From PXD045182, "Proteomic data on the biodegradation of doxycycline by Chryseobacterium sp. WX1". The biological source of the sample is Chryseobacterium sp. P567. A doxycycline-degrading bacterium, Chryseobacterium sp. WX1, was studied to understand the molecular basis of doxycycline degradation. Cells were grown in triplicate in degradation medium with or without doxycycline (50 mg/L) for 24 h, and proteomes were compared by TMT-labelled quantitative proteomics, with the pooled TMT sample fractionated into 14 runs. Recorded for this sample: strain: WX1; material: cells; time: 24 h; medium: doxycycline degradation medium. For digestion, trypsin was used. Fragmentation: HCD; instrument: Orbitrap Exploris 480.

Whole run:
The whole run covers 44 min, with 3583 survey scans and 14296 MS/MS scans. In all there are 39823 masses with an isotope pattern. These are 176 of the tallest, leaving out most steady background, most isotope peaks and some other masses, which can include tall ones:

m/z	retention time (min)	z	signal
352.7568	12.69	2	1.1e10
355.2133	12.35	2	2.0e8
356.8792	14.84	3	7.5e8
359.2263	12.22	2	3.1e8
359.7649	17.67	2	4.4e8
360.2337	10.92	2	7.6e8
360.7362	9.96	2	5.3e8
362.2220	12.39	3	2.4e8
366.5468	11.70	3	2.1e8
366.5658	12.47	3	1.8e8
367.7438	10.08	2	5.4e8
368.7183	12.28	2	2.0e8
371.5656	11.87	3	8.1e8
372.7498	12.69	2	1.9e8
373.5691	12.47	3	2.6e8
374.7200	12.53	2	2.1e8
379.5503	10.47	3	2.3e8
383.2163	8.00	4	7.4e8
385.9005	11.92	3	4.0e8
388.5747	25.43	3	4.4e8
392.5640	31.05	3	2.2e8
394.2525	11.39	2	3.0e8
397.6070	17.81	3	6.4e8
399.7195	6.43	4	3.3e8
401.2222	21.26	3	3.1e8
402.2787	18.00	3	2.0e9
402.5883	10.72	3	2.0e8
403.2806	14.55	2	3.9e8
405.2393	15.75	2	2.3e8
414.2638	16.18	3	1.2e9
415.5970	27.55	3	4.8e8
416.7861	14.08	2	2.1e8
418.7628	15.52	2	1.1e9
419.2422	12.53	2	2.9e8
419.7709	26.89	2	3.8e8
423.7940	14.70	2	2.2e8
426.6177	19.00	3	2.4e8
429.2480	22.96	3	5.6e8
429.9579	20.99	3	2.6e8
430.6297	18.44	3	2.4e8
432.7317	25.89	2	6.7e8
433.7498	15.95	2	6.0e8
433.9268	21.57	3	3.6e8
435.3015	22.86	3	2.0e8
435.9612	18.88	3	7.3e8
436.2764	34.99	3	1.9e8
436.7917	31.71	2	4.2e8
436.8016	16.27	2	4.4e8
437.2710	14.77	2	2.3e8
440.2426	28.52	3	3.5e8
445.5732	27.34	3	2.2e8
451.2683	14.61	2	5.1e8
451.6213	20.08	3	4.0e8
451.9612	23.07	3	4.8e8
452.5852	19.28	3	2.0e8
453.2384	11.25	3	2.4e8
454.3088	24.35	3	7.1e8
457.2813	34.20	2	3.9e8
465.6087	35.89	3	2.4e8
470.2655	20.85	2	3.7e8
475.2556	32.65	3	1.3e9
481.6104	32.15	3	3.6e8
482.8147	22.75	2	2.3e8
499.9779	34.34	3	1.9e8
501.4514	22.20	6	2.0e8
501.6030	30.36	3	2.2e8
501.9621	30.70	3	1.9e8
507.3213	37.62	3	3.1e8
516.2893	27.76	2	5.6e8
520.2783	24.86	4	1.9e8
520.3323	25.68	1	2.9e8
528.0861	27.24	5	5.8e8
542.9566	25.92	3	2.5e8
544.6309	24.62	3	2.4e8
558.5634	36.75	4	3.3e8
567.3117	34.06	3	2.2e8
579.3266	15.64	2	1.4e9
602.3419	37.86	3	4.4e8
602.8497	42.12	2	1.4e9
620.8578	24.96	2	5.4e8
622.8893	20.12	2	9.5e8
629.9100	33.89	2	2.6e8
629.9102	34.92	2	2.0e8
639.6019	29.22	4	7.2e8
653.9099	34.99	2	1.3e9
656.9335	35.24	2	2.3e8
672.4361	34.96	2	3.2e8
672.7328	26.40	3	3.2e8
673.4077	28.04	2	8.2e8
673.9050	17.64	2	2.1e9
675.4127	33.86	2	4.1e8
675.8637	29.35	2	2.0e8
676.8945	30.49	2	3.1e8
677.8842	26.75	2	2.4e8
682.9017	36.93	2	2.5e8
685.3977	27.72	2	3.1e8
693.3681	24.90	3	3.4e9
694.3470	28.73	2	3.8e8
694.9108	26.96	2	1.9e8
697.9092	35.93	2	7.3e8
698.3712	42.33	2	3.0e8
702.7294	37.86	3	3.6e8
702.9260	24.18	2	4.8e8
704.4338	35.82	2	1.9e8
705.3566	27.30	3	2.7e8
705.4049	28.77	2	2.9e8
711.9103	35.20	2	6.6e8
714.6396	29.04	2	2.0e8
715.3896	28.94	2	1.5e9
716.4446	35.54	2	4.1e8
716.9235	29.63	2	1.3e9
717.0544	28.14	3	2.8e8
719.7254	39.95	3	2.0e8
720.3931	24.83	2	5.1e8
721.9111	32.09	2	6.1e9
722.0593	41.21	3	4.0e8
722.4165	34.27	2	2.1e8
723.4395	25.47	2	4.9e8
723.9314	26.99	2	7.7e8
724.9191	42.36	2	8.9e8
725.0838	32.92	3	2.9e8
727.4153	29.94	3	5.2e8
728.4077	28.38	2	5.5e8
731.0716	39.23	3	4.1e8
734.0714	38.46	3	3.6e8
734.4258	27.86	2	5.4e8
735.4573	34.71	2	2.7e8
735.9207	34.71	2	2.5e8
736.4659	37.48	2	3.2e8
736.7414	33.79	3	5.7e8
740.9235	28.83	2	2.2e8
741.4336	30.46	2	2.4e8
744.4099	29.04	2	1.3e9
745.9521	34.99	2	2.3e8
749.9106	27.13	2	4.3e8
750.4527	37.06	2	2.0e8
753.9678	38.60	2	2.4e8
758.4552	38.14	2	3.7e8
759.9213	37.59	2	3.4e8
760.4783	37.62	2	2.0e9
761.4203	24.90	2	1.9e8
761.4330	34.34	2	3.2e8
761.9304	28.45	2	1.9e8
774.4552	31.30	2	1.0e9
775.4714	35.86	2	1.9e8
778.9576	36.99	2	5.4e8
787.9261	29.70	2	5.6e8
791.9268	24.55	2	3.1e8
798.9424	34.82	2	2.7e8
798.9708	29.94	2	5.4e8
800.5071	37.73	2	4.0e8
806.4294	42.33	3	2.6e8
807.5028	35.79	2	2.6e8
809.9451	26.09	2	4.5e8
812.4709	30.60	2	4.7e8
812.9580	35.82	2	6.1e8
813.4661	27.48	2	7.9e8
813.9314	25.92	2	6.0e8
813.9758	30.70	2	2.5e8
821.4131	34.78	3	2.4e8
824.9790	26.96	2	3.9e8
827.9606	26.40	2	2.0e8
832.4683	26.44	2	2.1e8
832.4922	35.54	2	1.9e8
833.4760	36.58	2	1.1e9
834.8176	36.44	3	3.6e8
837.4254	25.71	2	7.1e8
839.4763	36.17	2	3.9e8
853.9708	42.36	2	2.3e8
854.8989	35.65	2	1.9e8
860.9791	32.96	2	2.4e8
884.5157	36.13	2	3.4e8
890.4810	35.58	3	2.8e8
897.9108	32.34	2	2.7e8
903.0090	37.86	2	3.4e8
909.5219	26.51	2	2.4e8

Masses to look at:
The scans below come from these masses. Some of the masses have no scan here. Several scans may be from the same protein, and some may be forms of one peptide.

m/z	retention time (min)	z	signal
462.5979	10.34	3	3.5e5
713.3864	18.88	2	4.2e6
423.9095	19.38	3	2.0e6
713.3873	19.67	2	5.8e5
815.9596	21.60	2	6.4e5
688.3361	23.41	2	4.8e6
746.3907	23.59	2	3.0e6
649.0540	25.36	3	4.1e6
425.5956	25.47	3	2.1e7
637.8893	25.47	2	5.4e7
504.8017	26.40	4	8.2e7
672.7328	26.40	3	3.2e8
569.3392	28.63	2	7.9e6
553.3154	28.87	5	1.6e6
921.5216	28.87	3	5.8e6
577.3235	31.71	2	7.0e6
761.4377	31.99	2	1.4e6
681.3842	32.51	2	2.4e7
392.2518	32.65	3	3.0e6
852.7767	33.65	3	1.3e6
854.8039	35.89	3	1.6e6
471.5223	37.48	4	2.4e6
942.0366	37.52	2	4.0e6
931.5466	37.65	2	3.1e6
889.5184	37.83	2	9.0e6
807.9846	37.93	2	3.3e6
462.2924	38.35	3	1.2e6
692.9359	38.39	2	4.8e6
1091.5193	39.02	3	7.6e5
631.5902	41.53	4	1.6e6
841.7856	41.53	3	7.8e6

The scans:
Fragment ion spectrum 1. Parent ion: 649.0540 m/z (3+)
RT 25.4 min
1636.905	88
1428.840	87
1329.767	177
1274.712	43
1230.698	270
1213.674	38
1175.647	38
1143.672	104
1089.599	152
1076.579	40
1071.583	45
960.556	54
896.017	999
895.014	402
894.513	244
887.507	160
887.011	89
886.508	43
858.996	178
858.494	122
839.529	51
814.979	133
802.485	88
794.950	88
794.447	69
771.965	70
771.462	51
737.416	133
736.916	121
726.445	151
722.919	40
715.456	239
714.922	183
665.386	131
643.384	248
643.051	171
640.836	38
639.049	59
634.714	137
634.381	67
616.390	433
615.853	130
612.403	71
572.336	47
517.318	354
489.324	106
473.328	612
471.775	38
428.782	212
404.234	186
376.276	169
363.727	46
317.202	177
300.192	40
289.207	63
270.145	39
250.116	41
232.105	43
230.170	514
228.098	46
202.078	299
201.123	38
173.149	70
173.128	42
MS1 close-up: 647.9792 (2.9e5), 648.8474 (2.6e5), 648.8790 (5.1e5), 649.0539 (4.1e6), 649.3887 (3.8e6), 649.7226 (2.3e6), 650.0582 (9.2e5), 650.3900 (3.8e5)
Assigned peaks:
173.128: internal SI-CO
201.123: internal SI
230.170: cleaved tag
289.207: a(1)
300.192: internal SIV
317.202: b(1)
363.727: y(4)-NH3++
376.276: y(1)
404.234: b(2)
428.782: y(5)++
473.328: y(2)
489.324: a(3)
517.318: b(3)
572.336: y(8)++
612.403: y(3)-NH3
615.853: y(9)++
616.390: b(4)
643.051: precursor-H2O+++
643.384: precursor-NH3+++
665.386: y(10)++
714.922: y(11)++
715.456: b(5)
726.445: y(4)-NH3
736.916: b(12)++
737.416: b(12)++ isotope
771.462: y(12)++
771.965: y(12)++ isotope
802.485: b(6)
814.979: y(13)++
839.529: y(5)-NH3
960.556: b(8)
1071.583: b(9)-H2O
1089.599: b(9)
1143.672: y(8)
1213.674: y(9)-NH3
1230.698: y(9)
1329.767: y(10)
1428.840: y(11)
Rank 1: (+229.16)-SSIVVSGTEINRPK(+229.16)
ID confidence: 99%
Protein: fumarylacetoacetase (fahA, A0A411DQ65, Chryseobacterium indologenes)

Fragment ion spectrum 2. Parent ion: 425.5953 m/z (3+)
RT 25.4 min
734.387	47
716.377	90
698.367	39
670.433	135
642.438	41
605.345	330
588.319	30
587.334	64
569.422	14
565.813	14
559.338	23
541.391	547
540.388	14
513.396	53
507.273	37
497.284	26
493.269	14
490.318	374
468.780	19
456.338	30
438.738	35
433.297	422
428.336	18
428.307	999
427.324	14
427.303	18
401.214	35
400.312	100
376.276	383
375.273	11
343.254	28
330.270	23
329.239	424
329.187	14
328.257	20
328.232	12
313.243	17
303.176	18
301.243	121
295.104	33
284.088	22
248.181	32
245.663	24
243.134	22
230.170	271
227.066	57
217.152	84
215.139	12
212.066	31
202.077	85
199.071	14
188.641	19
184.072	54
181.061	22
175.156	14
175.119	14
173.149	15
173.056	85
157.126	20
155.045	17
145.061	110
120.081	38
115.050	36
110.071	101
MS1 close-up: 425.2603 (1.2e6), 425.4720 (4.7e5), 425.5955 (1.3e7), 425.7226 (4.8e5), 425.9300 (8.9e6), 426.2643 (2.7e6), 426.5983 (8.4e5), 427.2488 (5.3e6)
Assigned peaks:
115.050: internal GG
145.061: internal N(+0.98)G-CO
173.056: internal N(+0.98)G
188.641: y(1)++
215.139: internal LE-CO
217.152: y(2)++
230.170: cleaved tag
243.134: internal LE
245.663: y(3)++
301.243: a(1)
303.176: y(4)++
329.239: b(1)
376.276: y(1)
400.312: a(2)
428.307: b(2)
433.297: y(2)
490.318: y(3)
513.396: a(3)
541.391: b(3)
587.334: y(4)-H2O
588.319: y(4)-NH3
605.345: y(4)
642.438: a(4)
670.433: b(4)
716.377: y(5)-H2O
734.387: y(5)
Rank 1: (+229.16)-VVLEN(+0.98)GGK(+229.16)
ID confidence: 99%
Protein: Hydroxymethylbilane synthase (EU348_18135, A0A411DRJ4, Chryseobacterium indologenes)

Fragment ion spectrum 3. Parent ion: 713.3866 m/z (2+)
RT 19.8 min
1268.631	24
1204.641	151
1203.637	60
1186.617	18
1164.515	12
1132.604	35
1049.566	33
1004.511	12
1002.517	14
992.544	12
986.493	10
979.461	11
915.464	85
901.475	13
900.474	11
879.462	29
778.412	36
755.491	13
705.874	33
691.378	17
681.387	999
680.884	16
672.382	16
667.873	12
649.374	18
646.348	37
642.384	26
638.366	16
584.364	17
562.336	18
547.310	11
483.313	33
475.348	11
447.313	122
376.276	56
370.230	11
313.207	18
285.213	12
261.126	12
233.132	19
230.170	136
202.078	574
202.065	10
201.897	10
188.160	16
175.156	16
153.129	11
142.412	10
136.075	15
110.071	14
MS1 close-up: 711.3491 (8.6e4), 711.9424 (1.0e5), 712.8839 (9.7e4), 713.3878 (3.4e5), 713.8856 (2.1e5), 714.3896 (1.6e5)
Assigned peaks:
230.170: cleaved tag
370.230: b(2)-CH4SO
376.276: y(1)
447.313: y(2)
483.313: b(3)-CH4SO
547.310: b(3)
562.336: y(3)
584.364: b(4)-CH4SO
681.387: precursor-CH4SO++
691.378: y(4)
778.412: y(5)
879.462: y(6)
915.464: b(7)-CH4SO
979.461: b(7)
986.493: b(8)-CH4SO
992.544: y(7)
1049.566: y(8)
Rank 1: (+229.16)-M(+15.99)GLTSEDAK(+229.16)
ID confidence: 90%
Protein: Efflux RND transporter permease subunit (EU348_06050, A0A411DK92, Chryseobacterium indologenes)

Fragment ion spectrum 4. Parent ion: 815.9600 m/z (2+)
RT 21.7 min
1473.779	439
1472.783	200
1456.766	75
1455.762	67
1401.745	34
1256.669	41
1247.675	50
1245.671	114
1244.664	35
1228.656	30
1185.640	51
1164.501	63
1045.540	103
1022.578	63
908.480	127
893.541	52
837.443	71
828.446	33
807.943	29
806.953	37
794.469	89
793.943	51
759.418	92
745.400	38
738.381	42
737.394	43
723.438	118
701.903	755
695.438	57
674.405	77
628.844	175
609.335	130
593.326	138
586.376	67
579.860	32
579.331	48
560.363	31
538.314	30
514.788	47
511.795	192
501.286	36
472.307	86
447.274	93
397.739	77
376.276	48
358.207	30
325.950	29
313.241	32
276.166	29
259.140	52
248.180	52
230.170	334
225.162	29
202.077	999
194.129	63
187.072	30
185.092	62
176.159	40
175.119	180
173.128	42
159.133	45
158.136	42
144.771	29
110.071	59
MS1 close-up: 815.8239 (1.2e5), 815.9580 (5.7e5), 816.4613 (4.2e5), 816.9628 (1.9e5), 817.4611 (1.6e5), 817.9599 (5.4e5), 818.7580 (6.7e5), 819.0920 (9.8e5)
Assigned peaks:
110.071: immonium H
175.119: y(1)
230.170: cleaved tag
259.140: y(2)-NH3
276.166: y(2)
358.207: y(3)-NH3
447.274: b(6)++
511.795: b(7)++
586.376: b(3)
593.326: b(8)++
609.335: y(5)
628.844: b(9)++
695.438: a(4)
701.903: y(10)++
723.438: b(4)
738.381: y(6)
759.418: y(11)++
794.469: b(5)
806.953: precursor-H2O++
837.443: y(7)
893.541: b(6)
908.480: y(8)
1022.578: b(7)
1045.540: y(9)
1185.640: b(8)
Rank 1: LDK(+229.16)HAVEYAVTR
ID confidence: 99%
Protein: Small ribosomal subunit protein bS6 (rpsF, A0A411DL44, Chryseobacterium indologenes)

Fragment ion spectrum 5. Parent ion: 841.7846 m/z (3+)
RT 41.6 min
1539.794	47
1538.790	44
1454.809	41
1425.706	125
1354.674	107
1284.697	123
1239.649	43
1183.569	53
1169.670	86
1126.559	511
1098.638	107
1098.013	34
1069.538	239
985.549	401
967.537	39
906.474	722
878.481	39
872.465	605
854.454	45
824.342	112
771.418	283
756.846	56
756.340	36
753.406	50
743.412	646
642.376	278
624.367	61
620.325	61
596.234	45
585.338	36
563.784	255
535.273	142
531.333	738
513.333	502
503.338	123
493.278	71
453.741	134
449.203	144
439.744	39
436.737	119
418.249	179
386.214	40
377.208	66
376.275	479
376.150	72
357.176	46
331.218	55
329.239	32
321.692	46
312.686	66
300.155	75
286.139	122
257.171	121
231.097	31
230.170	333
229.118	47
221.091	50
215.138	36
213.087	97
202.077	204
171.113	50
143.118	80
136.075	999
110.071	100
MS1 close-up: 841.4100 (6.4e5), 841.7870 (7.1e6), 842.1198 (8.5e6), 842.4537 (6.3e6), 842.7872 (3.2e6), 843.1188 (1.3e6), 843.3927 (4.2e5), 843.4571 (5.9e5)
Assigned peaks:
110.071: immonium H
136.075: immonium Y
143.118: internal GI-CO
171.113: internal GI
213.087: internal PD
215.138: internal LT
221.091: internal YG
229.118: internal ID
230.170: cleaved tag
231.097: internal TE
257.171: y(2)++
286.139: internal GID
300.155: internal IDA
312.686: y(3)-H2O++
321.692: y(3)++
331.218: b(1)
357.176: internal GIDA
376.150: internal PDY
376.275: y(1)
377.208: y(4)-H2O++
386.214: y(4)++
418.249: b(2)
436.737: y(5)++
449.203: internal YGID
493.278: y(6)++
503.338: a(3)
513.333: y(2)
531.333: b(3)
585.338: y(8)++
596.234: internal PDYYG
624.367: y(3)-H2O
642.376: y(3)
743.412: b(5)
753.406: y(4)-H2O
771.418: y(4)
854.454: y(5)-H2O
872.465: y(5)
878.481: a(6)
906.474: b(6)
967.537: y(6)-H2O
985.549: y(6)
1069.538: b(7)
1098.638: y(7)
1126.559: b(8)
1169.670: y(8)
1239.649: b(9)
1284.697: y(9)
1354.674: b(10)
1425.706: b(11)
1454.809: y(11)
1538.790: b(12)
1539.794: b(12) isotope
Rank 1: (+229.16)-TSIPDYYGIDALLTEEHK(+229.16)
ID confidence: 99%
Protein: glutaryl-CoA dehydrogenase (ETF) (EU348_21360, A0A411DTB2, Chryseobacterium indologenes)

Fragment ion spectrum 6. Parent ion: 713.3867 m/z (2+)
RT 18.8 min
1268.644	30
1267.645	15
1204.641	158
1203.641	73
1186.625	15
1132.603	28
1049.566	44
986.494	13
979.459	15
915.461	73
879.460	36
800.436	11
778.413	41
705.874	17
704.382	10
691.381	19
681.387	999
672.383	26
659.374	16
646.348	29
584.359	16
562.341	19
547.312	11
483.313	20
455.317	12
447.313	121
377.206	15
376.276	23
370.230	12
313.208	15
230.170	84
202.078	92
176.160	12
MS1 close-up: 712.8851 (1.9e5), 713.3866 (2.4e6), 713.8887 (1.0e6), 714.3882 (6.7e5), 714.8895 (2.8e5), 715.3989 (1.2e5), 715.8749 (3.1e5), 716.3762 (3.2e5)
Same precursor as scan 3. Recurring here: scan 3's b(7), y(1), y(2), y(3), y(4), y(5), y(6) and y(8).
Assigned peaks:
230.170: cleaved tag
370.230: b(2)-CH4SO
376.276: y(1)
377.206: b(1)
447.313: y(2)
483.313: b(3)-CH4SO
547.312: b(3)
562.341: y(3)
584.359: b(4)-CH4SO
681.387: precursor-CH4SO++
691.381: y(4)
704.382: precursor-H2O++
778.413: y(5)
800.436: b(6)-CH4SO
879.460: y(6)
915.461: b(7)-CH4SO
979.459: b(7)
986.494: b(8)-CH4SO
1049.566: y(8)
Rank 1: (+229.16)-M(+15.99)GLTSEDAK(+229.16)
ID confidence: 99%
Protein: Efflux RND transporter permease subunit (EU348_06050, A0A411DK92, Chryseobacterium indologenes)

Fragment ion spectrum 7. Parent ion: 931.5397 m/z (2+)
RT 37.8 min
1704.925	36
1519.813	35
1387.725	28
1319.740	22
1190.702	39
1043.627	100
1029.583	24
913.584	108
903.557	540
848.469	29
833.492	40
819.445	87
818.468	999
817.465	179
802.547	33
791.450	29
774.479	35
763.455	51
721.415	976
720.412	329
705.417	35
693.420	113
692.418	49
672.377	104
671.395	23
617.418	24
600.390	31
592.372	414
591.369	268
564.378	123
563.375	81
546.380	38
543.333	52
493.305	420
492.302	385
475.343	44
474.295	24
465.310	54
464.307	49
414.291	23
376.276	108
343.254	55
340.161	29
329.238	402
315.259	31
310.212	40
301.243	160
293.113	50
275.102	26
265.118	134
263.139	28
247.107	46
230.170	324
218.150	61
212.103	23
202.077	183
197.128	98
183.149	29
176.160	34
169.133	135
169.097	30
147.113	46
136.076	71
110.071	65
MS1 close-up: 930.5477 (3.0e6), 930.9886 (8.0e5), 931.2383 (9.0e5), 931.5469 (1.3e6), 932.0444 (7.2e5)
Assigned peaks:
230.170: cleaved tag
315.259: a(1)
343.254: b(1)
376.276: y(1)
414.291: b(2)
475.343: y(2)
543.333: b(3)
546.380: y(3)
600.390: y(4)-NH3
617.418: y(4)
672.377: b(4)
791.450: a(5)
819.445: b(5)
833.492: y(6)
1029.583: b(7)
1043.627: y(8)
1190.702: y(9)
1319.740: y(10)
1387.725: b(11)
1519.813: y(12)
Rank 1: (+229.16)-IAEEFPISEAAVK(+229.16)
ID confidence: 90%
Protein: Nucleoid-associated protein (EU348_04635, A0A411DJK3, Chryseobacterium indologenes)

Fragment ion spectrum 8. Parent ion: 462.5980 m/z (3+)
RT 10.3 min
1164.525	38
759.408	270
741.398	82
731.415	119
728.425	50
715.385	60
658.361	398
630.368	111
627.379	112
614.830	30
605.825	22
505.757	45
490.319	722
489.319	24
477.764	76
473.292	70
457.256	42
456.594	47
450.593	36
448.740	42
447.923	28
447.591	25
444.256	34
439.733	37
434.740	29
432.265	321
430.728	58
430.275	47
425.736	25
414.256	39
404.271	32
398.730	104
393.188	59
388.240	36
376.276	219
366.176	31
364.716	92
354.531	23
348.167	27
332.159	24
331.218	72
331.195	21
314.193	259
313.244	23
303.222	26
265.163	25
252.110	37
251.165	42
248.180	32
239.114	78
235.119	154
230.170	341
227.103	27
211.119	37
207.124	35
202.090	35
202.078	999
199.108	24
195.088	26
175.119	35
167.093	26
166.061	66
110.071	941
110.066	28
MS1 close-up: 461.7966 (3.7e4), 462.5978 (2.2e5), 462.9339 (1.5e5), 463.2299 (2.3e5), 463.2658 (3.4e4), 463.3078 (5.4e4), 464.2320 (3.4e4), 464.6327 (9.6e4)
Assigned peaks:
110.071: immonium H
199.108: internal TP
211.119: internal TH-CO
227.103: internal PE
230.170: cleaved tag
239.114: internal TH
252.110: internal HN
303.222: a(1)
314.193: y(3)++
331.218: b(1)
364.716: y(4)++
376.276: y(1)
404.271: a(2)
414.256: b(2)-H2O
432.265: b(2)
439.733: b(6)-H2O++
448.740: b(6)++
456.594: precursor-H2O+++
473.292: y(2)-NH3
477.764: y(6)++
490.319: y(2)
505.757: b(7)++
627.379: y(3)
630.368: a(4)
658.361: b(4)
728.425: y(4)
731.415: a(5)
741.398: b(5)-H2O
759.408: b(5)
Rank 1: (+229.16)-TTPETHNK(+229.16)
ID confidence: 99%
Protein: glutaryl-CoA dehydrogenase (ETF) (EU348_21360, A0A411DTB2, Chryseobacterium indologenes)

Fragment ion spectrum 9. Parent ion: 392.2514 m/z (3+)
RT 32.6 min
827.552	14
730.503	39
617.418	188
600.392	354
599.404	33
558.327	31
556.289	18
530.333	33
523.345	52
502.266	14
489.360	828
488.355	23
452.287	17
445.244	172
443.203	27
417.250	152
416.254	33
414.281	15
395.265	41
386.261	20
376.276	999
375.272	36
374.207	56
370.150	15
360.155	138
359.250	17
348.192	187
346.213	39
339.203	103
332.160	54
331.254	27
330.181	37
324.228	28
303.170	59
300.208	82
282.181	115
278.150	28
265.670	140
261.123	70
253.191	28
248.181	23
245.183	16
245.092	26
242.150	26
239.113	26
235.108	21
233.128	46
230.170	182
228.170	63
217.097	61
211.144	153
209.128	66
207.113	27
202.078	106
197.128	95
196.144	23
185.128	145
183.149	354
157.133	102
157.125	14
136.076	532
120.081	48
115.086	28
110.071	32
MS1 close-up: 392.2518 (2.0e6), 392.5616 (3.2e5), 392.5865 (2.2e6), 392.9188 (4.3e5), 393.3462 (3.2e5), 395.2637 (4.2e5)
Assigned peaks:
136.076: immonium Y
157.133: a(2)
183.149: internal PI-CO
185.128: b(2)
207.113: internal AY-CO
211.144: internal PI
230.170: cleaved tag
233.128: internal YP-CO
235.108: internal AY
242.150: internal IQ
245.183: y(2)++
261.123: internal YP
330.181: b(3)-H2O
332.160: internal AYP
339.203: internal PIQ
348.192: b(3)
359.250: y(1)-NH3
374.207: internal YPI
376.276: y(1)
414.281: y(5)++
417.250: a(4)
445.244: b(4)
452.287: internal PIQL
489.360: y(2)
502.266: internal YPIQ
530.333: a(5)
558.327: b(5)
599.404: y(3)-H2O
600.392: y(3)-NH3
617.418: y(3)
730.503: y(4)
827.552: y(5)
Rank 1: LAYPIQLK(+229.16)
ID confidence: 99%
Protein: Small ribosomal subunit protein bS6 (rpsF, A0A411DL44, Chryseobacterium indologenes)

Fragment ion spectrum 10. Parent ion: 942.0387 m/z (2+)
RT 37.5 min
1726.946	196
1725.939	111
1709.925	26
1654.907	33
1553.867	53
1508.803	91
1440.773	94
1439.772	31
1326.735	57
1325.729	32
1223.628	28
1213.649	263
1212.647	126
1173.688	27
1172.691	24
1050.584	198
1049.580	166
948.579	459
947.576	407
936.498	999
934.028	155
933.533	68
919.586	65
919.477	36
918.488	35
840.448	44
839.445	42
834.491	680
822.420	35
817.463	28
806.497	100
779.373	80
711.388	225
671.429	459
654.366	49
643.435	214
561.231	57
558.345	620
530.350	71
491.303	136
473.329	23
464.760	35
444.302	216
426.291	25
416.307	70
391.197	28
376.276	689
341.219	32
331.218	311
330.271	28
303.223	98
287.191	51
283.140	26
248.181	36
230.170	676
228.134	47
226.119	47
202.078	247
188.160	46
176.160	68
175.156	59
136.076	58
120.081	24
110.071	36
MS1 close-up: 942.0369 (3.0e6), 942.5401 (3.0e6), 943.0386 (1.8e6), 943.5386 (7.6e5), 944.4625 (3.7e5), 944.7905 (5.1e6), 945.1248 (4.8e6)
Assigned peaks:
136.076: immonium Y
226.119: internal PQ
228.134: internal LN
230.170: cleaved tag
283.140: internal PQG
303.223: a(1)
331.218: b(1)
341.219: internal LNI
376.276: y(1)
391.197: internal NIY
416.307: a(2)
426.291: b(2)-H2O
444.302: b(2)
491.303: y(2)
530.350: a(3)
558.345: b(3)
561.231: internal PQGYD
643.435: a(4)
654.366: y(3)
671.429: b(4)
711.388: y(4)
806.497: a(5)
817.463: b(5)-NH3
822.420: y(5)-NH3
834.491: b(5)
839.445: y(5)
840.448: y(5) isotope
918.488: y(6)-H2O
919.477: y(6)-NH3
919.586: a(6)
933.533: precursor-NH3++
936.498: y(6)
947.576: b(6)
948.579: b(6) isotope
1049.580: y(7)
1050.584: y(7) isotope
1172.691: b(8)
1173.688: b(8) isotope
1212.647: y(8)
1325.729: y(9)
1439.772: y(10)
Rank 1: (+229.16)-TLNIYLPQGYDK(+229.16)
ID confidence: 99%
Protein: Alpha/beta hydrolase (EU348_20090, A0A411DSJ0, Chryseobacterium indologenes)

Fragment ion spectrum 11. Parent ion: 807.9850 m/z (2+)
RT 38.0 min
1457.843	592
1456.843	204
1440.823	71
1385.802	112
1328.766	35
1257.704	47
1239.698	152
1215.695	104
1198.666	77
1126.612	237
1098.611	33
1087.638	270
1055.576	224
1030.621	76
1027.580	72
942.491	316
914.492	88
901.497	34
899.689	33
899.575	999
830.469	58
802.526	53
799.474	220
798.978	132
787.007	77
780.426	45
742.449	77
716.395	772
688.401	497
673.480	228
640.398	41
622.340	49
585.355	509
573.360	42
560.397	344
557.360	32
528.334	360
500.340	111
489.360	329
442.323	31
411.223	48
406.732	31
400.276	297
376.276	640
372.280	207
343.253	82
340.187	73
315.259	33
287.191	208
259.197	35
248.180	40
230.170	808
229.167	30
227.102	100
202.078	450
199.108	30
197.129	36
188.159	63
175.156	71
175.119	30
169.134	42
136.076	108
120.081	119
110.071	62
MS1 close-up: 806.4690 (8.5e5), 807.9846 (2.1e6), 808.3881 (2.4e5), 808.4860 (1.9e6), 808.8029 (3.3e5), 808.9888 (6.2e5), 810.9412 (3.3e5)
Assigned peaks:
199.108: internal PE-CO
227.102: internal PE
230.170: cleaved tag
259.197: a(1)
287.191: b(1)
340.187: internal PEI
372.280: a(2)
376.276: y(1)
400.276: b(2)
411.223: internal PEIA
489.360: y(2)
500.340: a(3)
528.334: b(3)
557.360: a(4)
560.397: y(3)
585.355: b(4)
673.480: y(4)
688.401: a(5)
716.395: b(5)
798.978: precursor-H2O++
799.474: precursor-NH3++
802.526: y(5)
899.575: y(6)
914.492: a(7)
942.491: b(7)
1027.580: a(8)
1030.621: y(7)
1055.576: b(8)
1087.638: y(8)
1098.611: a(9)
1126.612: b(9)
1198.666: y(9)-NH3
1215.695: y(9)
1239.698: b(10)
Rank 1: (+229.16)-GLQGMPEIALK(+229.16)
ID confidence: 99%
Protein: SRPBCC family protein (EU348_03550, A0A411DIT5, Chryseobacterium indologenes)

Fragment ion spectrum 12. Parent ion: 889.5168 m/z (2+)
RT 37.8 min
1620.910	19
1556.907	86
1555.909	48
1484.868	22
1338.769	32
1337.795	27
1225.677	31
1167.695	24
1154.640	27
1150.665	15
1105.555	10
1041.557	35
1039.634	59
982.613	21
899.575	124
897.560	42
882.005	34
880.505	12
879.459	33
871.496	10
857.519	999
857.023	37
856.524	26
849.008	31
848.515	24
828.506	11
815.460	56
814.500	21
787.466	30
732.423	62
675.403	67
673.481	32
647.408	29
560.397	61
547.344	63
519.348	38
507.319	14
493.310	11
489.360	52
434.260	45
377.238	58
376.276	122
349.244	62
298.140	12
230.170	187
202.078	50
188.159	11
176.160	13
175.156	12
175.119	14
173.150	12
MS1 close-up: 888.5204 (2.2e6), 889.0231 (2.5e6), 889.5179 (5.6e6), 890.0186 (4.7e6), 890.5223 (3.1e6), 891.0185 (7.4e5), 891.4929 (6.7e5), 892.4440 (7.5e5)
Compared with scan 11, this peptide measures about 163.06 Da heavier. Recurring here: that scan's y(1), y(2), y(3), y(4) and y(6). Shifted by that mass: that scan's b(5) to 879.459 (b(6) here), b(7) to 1105.555 (b(8) here).
Assigned peaks:
230.170: cleaved tag
349.244: a(1)
376.276: y(1)
377.238: b(1)
434.260: b(2)
489.360: y(2)
519.348: a(3)
547.344: b(3)
560.397: y(3)
647.408: a(4)
673.481: y(4)
675.403: b(4)
732.423: b(5)
815.460: b(6)-CH4SO
857.519: precursor-CH4SO++
879.459: b(6)
880.505: precursor-H2O++
899.575: y(6)
982.613: y(7)-CH4SO
1039.634: y(8)-CH4SO
1041.557: b(8)-CH4SO
1105.555: b(8)
1154.640: b(9)-CH4SO
1167.695: y(9)-CH4SO
1225.677: b(10)-CH4SO
1337.795: y(11)-CH4SO
1338.769: b(11)-CH4SO
Rank 1: (+229.16)-FGLQGM(+15.99)PEIALK(+229.16)
ID confidence: 99%
Protein: SRPBCC family protein (EU348_03550, A0A411DIT5, Chryseobacterium indologenes)

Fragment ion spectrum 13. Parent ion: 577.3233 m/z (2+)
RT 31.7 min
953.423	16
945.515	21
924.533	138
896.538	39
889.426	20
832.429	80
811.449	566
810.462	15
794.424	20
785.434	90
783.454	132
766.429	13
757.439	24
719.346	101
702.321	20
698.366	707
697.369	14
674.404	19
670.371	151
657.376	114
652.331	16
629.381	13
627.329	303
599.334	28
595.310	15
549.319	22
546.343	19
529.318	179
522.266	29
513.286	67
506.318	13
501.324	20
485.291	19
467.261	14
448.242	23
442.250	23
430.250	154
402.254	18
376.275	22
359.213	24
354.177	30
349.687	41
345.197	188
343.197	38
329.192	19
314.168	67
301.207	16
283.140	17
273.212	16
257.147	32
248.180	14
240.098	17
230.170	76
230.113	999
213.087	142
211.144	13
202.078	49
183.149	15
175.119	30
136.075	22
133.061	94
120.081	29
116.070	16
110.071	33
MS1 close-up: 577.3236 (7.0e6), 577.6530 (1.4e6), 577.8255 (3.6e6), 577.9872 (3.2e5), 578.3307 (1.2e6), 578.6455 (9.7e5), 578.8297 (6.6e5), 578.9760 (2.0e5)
Assigned peaks:
133.061: y(1)
183.149: internal LP-CO
211.144: internal LP
213.087: y(2)-NH3
230.113: y(2)
230.170: cleaved tag
283.140: internal PAN
343.197: y(3)
345.197: b(1)
354.177: internal PANA
442.250: b(2)
467.261: internal PANAL
485.291: a(3)
513.286: b(3)
599.334: a(4)
627.329: b(4)
670.371: a(5)
698.366: b(5)
783.454: a(6)
794.424: b(6)-NH3
811.449: b(6)
896.538: a(7)
924.533: b(7)
Rank 1: (+229.16)-DPANALLPN
ID confidence: 99%
Protein: fumarylacetoacetase (fahA, A0A411DQ65, Chryseobacterium indologenes)

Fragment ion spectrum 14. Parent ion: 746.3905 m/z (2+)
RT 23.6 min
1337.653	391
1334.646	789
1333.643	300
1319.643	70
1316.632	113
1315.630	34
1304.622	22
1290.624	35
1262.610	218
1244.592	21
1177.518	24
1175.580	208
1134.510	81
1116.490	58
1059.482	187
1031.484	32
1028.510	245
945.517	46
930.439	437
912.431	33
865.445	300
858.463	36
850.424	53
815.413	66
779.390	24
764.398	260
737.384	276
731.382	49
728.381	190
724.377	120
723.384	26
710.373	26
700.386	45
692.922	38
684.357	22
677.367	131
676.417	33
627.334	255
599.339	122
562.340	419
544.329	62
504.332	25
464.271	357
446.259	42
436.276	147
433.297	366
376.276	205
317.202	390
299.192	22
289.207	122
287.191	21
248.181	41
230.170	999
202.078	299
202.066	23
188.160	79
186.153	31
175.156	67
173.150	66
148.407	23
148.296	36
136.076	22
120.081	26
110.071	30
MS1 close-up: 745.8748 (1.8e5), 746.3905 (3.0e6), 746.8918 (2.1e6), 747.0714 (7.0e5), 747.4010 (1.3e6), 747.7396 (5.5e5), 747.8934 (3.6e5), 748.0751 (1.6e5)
Assigned peaks:
120.081: immonium F
136.076: immonium Y
230.170: cleaved tag
289.207: a(1)
317.202: b(1)
376.276: y(1)
433.297: y(2)
436.276: a(2)
446.259: b(2)-H2O
464.271: b(2)
544.329: y(3)-H2O
562.340: y(3)
599.339: a(3)
627.334: b(3)
677.367: y(4)
700.386: a(4)
710.373: b(4)-H2O
728.381: b(4)
737.384: precursor-H2O++
764.398: y(5)
815.413: b(5)
865.445: y(6)
912.431: b(6)-H2O
930.439: b(6)
1028.510: y(7)
1031.484: a(7)
1059.482: b(7)
1175.580: y(8)
Rank 1: (+229.16)-SFYTSDEGK(+229.16)
ID confidence: 99%
Protein: Crp/Fnr family transcriptional regulator (EU348_03310, A0A411DIR4, Chryseobacterium indologenes)

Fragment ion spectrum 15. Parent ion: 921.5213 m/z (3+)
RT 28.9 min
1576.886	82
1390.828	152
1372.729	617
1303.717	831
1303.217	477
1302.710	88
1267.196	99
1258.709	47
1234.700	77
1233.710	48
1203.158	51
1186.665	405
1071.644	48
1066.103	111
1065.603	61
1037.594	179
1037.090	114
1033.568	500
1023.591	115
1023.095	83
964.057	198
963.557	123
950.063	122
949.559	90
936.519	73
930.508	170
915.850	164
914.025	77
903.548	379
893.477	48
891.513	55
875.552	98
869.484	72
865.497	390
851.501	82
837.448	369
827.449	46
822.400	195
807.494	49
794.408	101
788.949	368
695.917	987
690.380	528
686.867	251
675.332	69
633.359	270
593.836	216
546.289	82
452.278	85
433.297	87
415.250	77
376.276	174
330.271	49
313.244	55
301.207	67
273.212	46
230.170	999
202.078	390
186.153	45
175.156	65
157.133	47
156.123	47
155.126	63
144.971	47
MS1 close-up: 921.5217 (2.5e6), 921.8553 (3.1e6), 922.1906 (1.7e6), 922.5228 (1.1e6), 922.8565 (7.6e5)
Assigned peaks:
230.170: cleaved tag
376.276: y(1)
415.250: b(2)
452.278: b(4)++
546.289: b(3)
593.836: b(7)++
633.359: y(3)
686.867: b(9)++
690.380: y(4)
695.917: y(8)++
788.949: y(10)++
827.449: internal PADADK(+229.16)
837.448: y(5)
865.497: b(10)++
875.552: a(4)
903.548: b(4)
914.025: b(11)++
915.850: precursor-NH3+++
930.508: y(13)++
936.519: y(6)
963.557: b(12)++
964.057: b(12)++ isotope
1033.568: y(7)
1037.090: b(13)++
1037.594: b(13)++ isotope
1065.603: b(14)++
1066.103: b(14)++ isotope
1071.644: b(6)
1186.665: b(7)
1372.729: b(9)
1390.828: y(8)
1576.886: y(10)
Rank 1: (+229.16)-GQMK(+229.16)PADADK(+229.16)PVFGPC(+57.02)K(+229.16)
ID confidence: 99%
Protein: a variant or close relative of fumarylacetoacetase (fahA, A0A411DQ65, Chryseobacterium indologenes)

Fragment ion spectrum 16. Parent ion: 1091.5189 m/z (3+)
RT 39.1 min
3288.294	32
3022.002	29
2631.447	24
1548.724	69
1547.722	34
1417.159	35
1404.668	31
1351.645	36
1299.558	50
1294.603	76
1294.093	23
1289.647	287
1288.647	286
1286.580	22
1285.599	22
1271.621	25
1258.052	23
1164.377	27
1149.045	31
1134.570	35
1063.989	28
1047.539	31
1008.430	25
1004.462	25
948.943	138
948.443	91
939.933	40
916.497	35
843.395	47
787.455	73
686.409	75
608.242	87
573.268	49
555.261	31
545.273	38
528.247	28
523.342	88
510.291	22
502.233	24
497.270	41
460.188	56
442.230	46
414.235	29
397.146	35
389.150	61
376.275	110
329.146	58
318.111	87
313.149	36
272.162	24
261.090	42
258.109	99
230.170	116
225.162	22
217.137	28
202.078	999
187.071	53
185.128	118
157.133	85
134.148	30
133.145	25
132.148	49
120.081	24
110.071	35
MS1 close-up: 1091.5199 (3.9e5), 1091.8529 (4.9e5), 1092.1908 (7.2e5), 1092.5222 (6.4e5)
Assigned peaks:
110.071: immonium H
120.081: immonium F
157.133: a(2)
185.128: b(2)
230.170: cleaved tag
258.109: internal AGE
272.162: internal GLT
318.111: internal GEM
329.146: internal AAGE
376.275: y(1)
389.150: internal AGEM
397.146: internal HGSD
414.235: a(5)
442.230: b(5)
523.342: y(2)
545.273: a(6)
555.261: b(6)-H2O
573.268: b(6)
608.242: internal PNHGSD
686.409: y(3)
787.455: y(4)
916.497: y(5)
939.933: y(15)-NH3++
948.443: y(15)++
948.943: y(15)++ isotope
1047.539: y(6)
1134.570: y(7)
1271.621: y(9)-NH3
1285.599: y(22)-NH3++
1288.647: y(9)
1289.647: y(9) isotope
1547.722: y(12)
Rank 1: LAAGEMIGSFGLTEPNHGSDPGSMETYFK(+229.16)
ID confidence: 90%
Protein: glutaryl-CoA dehydrogenase (ETF) (EU348_21360, A0A411DTB2, Chryseobacterium indologenes)

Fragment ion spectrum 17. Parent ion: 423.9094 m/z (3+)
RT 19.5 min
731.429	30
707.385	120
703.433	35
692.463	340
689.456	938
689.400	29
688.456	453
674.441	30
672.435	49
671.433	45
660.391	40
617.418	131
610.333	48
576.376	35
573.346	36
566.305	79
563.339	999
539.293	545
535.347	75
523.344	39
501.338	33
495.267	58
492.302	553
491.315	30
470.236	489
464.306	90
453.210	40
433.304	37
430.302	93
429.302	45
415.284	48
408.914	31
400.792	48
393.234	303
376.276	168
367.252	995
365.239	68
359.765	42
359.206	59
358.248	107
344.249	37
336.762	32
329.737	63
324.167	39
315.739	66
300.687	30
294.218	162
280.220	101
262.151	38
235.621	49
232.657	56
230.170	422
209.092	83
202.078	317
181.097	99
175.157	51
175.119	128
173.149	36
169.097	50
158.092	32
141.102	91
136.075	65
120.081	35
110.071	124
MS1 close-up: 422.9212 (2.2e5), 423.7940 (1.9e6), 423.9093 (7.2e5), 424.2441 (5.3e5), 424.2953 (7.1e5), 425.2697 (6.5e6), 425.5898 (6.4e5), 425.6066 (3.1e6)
Assigned peaks:
136.075: immonium Y
158.092: y(1)-NH3
175.119: y(1)
230.170: cleaved tag
262.151: y(2)
359.206: y(3)
365.239: a(1)
393.234: b(1)
464.306: a(2)
492.302: b(2)
535.347: a(3)
539.293: y(5)
563.339: b(3)
610.333: y(6)
660.391: b(4)
703.433: a(5)
707.385: y(7)
731.429: b(5)
Rank 1: (+229.16)-YVAPAPT(-18.01)PSR
ID confidence: 80%
Could also be: (+229.16)-YVAPAPTPS(-18.01)R [5%]
Protein: S9 family peptidase (EU348_06390, A0A411DKF9, Chryseobacterium indologenes)

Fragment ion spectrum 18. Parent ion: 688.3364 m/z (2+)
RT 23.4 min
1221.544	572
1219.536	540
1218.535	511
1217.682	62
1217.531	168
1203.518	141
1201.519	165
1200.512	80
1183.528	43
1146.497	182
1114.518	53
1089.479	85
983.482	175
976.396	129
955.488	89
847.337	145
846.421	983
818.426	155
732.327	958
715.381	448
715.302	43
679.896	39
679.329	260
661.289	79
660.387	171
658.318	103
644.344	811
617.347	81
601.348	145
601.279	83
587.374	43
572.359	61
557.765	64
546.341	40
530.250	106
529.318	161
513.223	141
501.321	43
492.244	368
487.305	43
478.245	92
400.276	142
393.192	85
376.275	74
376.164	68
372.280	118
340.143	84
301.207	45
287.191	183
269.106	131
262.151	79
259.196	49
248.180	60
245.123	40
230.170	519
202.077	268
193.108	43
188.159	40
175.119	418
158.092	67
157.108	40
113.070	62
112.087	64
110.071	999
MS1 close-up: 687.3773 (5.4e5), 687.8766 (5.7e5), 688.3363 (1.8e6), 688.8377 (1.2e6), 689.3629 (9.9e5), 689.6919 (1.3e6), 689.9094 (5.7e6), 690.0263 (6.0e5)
Assigned peaks:
110.071: immonium H
112.087: immonium R-NH3
157.108: y(1)-H2O
158.092: y(1)-NH3
175.119: y(1)
230.170: cleaved tag
245.123: y(2)-NH3
259.196: a(1)
262.151: y(2)
269.106: internal MH
287.191: b(1)
340.143: internal AMH
372.280: a(2)
376.164: y(3)-NH3
393.192: y(3)
400.276: b(2)
492.244: b(7)++
501.321: a(3)
513.223: y(4)-NH3
529.318: b(3)
530.250: y(4)
557.765: b(8)++
601.279: b(9)++
644.344: b(4)
661.289: y(5)
679.329: precursor-H2O++
715.302: y(6)-NH3
715.381: b(5)
732.327: y(6)
818.426: a(6)
846.421: b(6)
955.488: a(7)
976.396: y(8)
983.482: b(7)
1089.479: y(9)
1114.518: b(8)
Rank 1: (+229.16)-GLEDAMHMSR
ID confidence: 99%
Protein: Phosphohistidine phosphatase (EU348_14085, A0A411DPG1, Chryseobacterium indologenes)

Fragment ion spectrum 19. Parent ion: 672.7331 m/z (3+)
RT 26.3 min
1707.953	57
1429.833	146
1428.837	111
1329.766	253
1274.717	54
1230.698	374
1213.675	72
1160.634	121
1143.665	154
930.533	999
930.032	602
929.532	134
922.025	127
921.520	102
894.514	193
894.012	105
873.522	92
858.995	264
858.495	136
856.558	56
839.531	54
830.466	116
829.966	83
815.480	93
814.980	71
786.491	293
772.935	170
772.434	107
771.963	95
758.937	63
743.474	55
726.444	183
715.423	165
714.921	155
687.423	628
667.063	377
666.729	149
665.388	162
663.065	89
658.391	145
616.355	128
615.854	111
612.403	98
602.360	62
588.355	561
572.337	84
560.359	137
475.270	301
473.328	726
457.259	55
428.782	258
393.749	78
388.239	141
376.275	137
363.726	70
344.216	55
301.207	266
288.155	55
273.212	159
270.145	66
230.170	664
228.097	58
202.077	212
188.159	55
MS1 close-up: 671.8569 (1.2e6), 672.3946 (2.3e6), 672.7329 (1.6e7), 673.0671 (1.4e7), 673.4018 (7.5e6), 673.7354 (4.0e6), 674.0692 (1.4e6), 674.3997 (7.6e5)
Against scan 1, the neutral mass is about 71.04 Da heavier. Recurring here: that scan's y(8)++, y(9), y(9)++, y(10), y(10)++, y(11), y(11)++ and y(13)++. Moved by the same mass: that scan's b(1) to 388.239 (b(2) here), b(2) to 475.270 (b(3) here), b(3) to 588.355 (b(4) here), b(4) to 687.423 (b(5) here), b(5) to 786.491 (b(6) here).
Assigned peaks:
230.170: cleaved tag
270.145: internal SSI-H2O
273.212: a(1)
288.155: internal SSI
301.207: b(1)
363.726: y(4)-NH3++
376.275: y(1)
388.239: b(2)
428.782: y(5)++
457.259: b(3)-H2O
473.328: y(2)
475.270: b(3)
560.359: a(4)
572.337: y(8)++
588.355: b(4)
612.403: y(3)-NH3
615.854: y(9)++
616.355: y(9)++ isotope
665.388: y(10)++
666.729: precursor-H2O+++
667.063: precursor-NH3+++
687.423: b(5)
714.921: y(11)++
715.423: y(11)++ isotope
726.444: y(4)-NH3
743.474: y(4)
772.434: b(13)++
772.935: b(13)++ isotope
786.491: b(6)
814.980: y(13)++
815.480: y(13)++ isotope
839.531: y(5)-NH3
856.558: y(5)
858.495: y(14)++
858.995: y(14)++ isotope
873.522: b(7)
1143.665: y(8)
1160.634: b(10)
1213.675: y(9)-NH3
1230.698: y(9)
1329.766: y(10)
1428.837: y(11)
1429.833: y(11) isotope
Rank 1: (+229.16)-ASSIVVSGTEINRPK(+229.16)
ID confidence: 99%
Protein: fumarylacetoacetase (fahA, A0A411DQ65, Chryseobacterium indologenes)

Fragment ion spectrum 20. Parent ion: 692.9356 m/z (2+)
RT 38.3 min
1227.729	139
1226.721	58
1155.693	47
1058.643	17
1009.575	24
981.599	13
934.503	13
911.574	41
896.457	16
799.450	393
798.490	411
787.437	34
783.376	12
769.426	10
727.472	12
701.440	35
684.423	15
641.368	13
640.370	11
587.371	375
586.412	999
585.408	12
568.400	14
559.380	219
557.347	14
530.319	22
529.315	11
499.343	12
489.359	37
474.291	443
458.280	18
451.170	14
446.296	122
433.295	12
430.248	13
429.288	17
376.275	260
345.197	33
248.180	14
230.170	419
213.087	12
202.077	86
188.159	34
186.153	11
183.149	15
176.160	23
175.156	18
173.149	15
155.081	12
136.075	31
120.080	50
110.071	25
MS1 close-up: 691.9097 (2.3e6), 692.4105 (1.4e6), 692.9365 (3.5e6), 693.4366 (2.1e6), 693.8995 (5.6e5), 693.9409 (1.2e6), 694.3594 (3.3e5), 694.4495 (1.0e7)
Assigned peaks:
120.080: immonium F
213.087: internal PD
230.170: cleaved tag
376.275: y(1)
446.296: a(2)
474.291: b(2)
489.359: y(2)
559.380: a(3)
568.400: y(3)-H2O
586.412: y(3)
587.371: b(3)
684.423: b(4)
701.440: y(4)
798.490: y(5)
799.450: b(5)
911.574: y(6)
1058.643: y(7)
Rank 1: (+229.16)-PFIPDPIK(+229.16)
ID confidence: 99%
Protein: Amino acid permease (EU348_09560, A0A411DM54, Chryseobacterium indologenes)

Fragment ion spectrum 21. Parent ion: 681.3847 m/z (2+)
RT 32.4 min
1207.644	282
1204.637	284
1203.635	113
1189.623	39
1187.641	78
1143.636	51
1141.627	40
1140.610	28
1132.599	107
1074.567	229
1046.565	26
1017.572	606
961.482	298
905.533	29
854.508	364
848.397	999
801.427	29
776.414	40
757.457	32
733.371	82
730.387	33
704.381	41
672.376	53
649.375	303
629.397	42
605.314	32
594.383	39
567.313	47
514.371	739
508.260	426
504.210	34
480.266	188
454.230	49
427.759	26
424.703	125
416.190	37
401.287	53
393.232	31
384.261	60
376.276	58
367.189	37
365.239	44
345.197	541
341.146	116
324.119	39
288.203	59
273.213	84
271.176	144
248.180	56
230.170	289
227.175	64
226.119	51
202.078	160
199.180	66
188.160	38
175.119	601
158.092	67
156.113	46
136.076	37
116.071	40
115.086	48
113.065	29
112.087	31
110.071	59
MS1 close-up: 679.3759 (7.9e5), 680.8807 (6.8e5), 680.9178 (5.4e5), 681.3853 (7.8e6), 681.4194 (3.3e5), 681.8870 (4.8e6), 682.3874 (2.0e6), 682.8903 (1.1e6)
Assigned peaks:
112.087: immonium R-NH3
136.076: immonium Y
158.092: y(1)-NH3
175.119: y(1)
199.180: internal IL-CO
226.119: internal PQ
227.175: internal IL
230.170: cleaved tag
271.176: y(2)-NH3
288.203: y(2)
341.146: internal PQD
345.197: b(1)
384.261: y(3)-NH3
401.287: y(3)
427.759: y(7)++
454.230: internal PQDI
480.266: a(2)
504.210: internal YPQD
508.260: b(2)
514.371: y(4)
567.313: internal PQDIL
605.314: b(3)
629.397: y(5)
672.376: precursor-H2O++
733.371: b(4)
757.457: y(6)
848.397: b(5)
854.508: y(7)
961.482: b(6)
1017.572: y(8)
1046.565: a(7)
1074.567: b(7)
1187.641: b(8)
Rank 1: (+229.16)-DYPQDILIR
ID confidence: 99%
Protein: Hydroxymethylbilane synthase (EU348_18135, A0A411DRJ4, Chryseobacterium indologenes)

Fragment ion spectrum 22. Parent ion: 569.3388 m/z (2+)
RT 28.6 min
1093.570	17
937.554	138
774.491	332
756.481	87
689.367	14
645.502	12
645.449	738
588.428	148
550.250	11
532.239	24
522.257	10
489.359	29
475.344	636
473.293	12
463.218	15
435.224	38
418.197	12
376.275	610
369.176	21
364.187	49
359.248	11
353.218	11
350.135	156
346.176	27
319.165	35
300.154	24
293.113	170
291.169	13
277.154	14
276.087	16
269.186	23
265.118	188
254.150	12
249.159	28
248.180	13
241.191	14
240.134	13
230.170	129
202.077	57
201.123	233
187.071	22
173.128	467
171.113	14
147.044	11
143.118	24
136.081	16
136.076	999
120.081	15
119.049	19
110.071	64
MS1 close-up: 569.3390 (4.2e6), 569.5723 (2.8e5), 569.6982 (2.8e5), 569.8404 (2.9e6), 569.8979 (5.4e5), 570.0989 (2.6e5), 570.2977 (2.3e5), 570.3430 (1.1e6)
Assigned peaks:
136.076: immonium Y
143.118: internal GL-CO
171.113: internal GL
173.128: a(2)
187.071: internal EG
201.123: b(2)
230.170: cleaved tag
249.159: internal LY-CO
265.118: internal YE-CO
277.154: internal LY
293.113: internal YE
300.154: internal EGL
346.176: b(3)-H2O
350.135: internal YEG
359.248: y(1)-NH3
364.187: b(3)
376.275: y(1)
463.218: internal LYEG
475.344: y(2)
522.257: a(5)
532.239: b(5)-H2O
550.250: b(5)
588.428: y(3)
645.449: y(4)
756.481: y(5)-H2O
774.491: y(5)
937.554: y(6)
Rank 1: SLYEGLVK(+229.16)
ID confidence: 99%
Protein: Alpha/beta hydrolase (EU348_20090, A0A411DSJ0, Chryseobacterium indologenes)

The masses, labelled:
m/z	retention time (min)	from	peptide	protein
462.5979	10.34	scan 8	(+229.16)-TTPETHNK(+229.16)	glutaryl-CoA dehydrogenase (ETF) (A0A411DTB2)
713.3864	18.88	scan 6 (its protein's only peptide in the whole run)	(+229.16)-M(+15.99)GLTSEDAK(+229.16)	Efflux RND transporter permease subunit (A0A411DK92) (rests on one peptide)
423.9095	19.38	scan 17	(+229.16)-YVAPAPT(-18.01)PSR (site uncertain)	S9 family peptidase (A0A411DKF9)
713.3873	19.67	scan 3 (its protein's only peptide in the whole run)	(+229.16)-M(+15.99)GLTSEDAK(+229.16)	Efflux RND transporter permease subunit (A0A411DK92) (rests on one peptide)
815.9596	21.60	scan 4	LDK(+229.16)HAVEYAVTR	rpsF
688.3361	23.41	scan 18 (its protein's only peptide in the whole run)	(+229.16)-GLEDAMHMSR	Phosphohistidine phosphatase (A0A411DPG1) (rests on one peptide)
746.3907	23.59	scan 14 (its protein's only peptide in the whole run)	(+229.16)-SFYTSDEGK(+229.16)	Crp/Fnr family transcriptional regulator (A0A411DIR4) (rests on one peptide)
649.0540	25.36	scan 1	(+229.16)-SSIVVSGTEINRPK(+229.16)	fahA
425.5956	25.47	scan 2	(+229.16)-VVLEN(+0.98)GGK(+229.16)	Hydroxymethylbilane synthase (A0A411DRJ4)
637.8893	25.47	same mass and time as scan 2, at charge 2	(+229.16)-VVLEN(+0.98)GGK(+229.16)	Hydroxymethylbilane synthase (A0A411DRJ4)
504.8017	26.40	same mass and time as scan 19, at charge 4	(+229.16)-ASSIVVSGTEINRPK(+229.16)	fahA
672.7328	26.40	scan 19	(+229.16)-ASSIVVSGTEINRPK(+229.16)	fahA
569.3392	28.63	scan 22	SLYEGLVK(+229.16)	Alpha/beta hydrolase (A0A411DSJ0)
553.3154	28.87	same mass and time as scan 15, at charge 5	(+229.16)-GQMK(+229.16)PADADK(+229.16)PVFGPC(+57.02)K(+229.16)	a variant or close relative of fahA
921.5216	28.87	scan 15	(+229.16)-GQMK(+229.16)PADADK(+229.16)PVFGPC(+57.02)K(+229.16)	a variant or close relative of fahA
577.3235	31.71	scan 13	(+229.16)-DPANALLPN	fahA
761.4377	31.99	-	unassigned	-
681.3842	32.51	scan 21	(+229.16)-DYPQDILIR	Hydroxymethylbilane synthase (A0A411DRJ4)
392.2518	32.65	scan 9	LAYPIQLK(+229.16)	rpsF
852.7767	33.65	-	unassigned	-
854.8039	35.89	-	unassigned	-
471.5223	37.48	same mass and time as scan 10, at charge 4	(+229.16)-TLNIYLPQGYDK(+229.16)	Alpha/beta hydrolase (A0A411DSJ0)
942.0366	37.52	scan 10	(+229.16)-TLNIYLPQGYDK(+229.16)	Alpha/beta hydrolase (A0A411DSJ0)
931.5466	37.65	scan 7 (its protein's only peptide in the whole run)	(+229.16)-IAEEFPISEAAVK(+229.16)	Nucleoid-associated protein (A0A411DJK3) (rests on one peptide)
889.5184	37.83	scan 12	(+229.16)-FGLQGM(+15.99)PEIALK(+229.16)	SRPBCC family protein (A0A411DIT5)
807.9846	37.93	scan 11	(+229.16)-GLQGMPEIALK(+229.16)	SRPBCC family protein (A0A411DIT5)
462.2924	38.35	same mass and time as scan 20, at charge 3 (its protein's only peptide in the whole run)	(+229.16)-PFIPDPIK(+229.16)	Amino acid permease (A0A411DM54) (rests on one peptide)
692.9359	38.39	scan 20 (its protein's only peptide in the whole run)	(+229.16)-PFIPDPIK(+229.16)	Amino acid permease (A0A411DM54) (rests on one peptide)
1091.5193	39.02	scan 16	LAAGEMIGSFGLTEPNHGSDPGSMETYFK(+229.16)	glutaryl-CoA dehydrogenase (ETF) (A0A411DTB2)
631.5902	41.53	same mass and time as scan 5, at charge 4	(+229.16)-TSIPDYYGIDALLTEEHK(+229.16)	glutaryl-CoA dehydrogenase (ETF) (A0A411DTB2)
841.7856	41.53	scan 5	(+229.16)-TSIPDYYGIDALLTEEHK(+229.16)	glutaryl-CoA dehydrogenase (ETF) (A0A411DTB2)

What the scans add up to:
- Scans 1, 13, 15 and 19: 4 peptides of fumarylacetoacetase (fahA, A0A411DQ65, Chryseobacterium indologenes) or of its close relatives.
- Scans 2 and 21: 2 peptides of Hydroxymethylbilane synthase (EU348_18135, A0A411DRJ4, Chryseobacterium indologenes). These scans cover residues 98-106 and 285-292 of its 302 residues.
- Scans 4 and 9: 2 peptides of Small ribosomal subunit protein bS6 (rpsF, A0A411DL44, Chryseobacterium indologenes). These scans cover residues 48-55 and 93-104 of its 113 residues.
- Scans 5, 8 and 16: 3 peptides of glutaryl-CoA dehydrogenase (ETF) (EU348_21360, A0A411DTB2, Chryseobacterium indologenes). These scans cover residues 7-24, 128-156 and 204-211 of its 392 residues.
- Scans 10 and 22: 2 peptides of Alpha/beta hydrolase (EU348_20090, A0A411DSJ0, Chryseobacterium indologenes). These scans cover residues 47-58 and 260-267 of its 275 residues.
- Scans 11 and 12: 2 peptides of SRPBCC family protein (EU348_03550, A0A411DIT5, Chryseobacterium indologenes). These scans cover residues 47-58 of its 129 residues.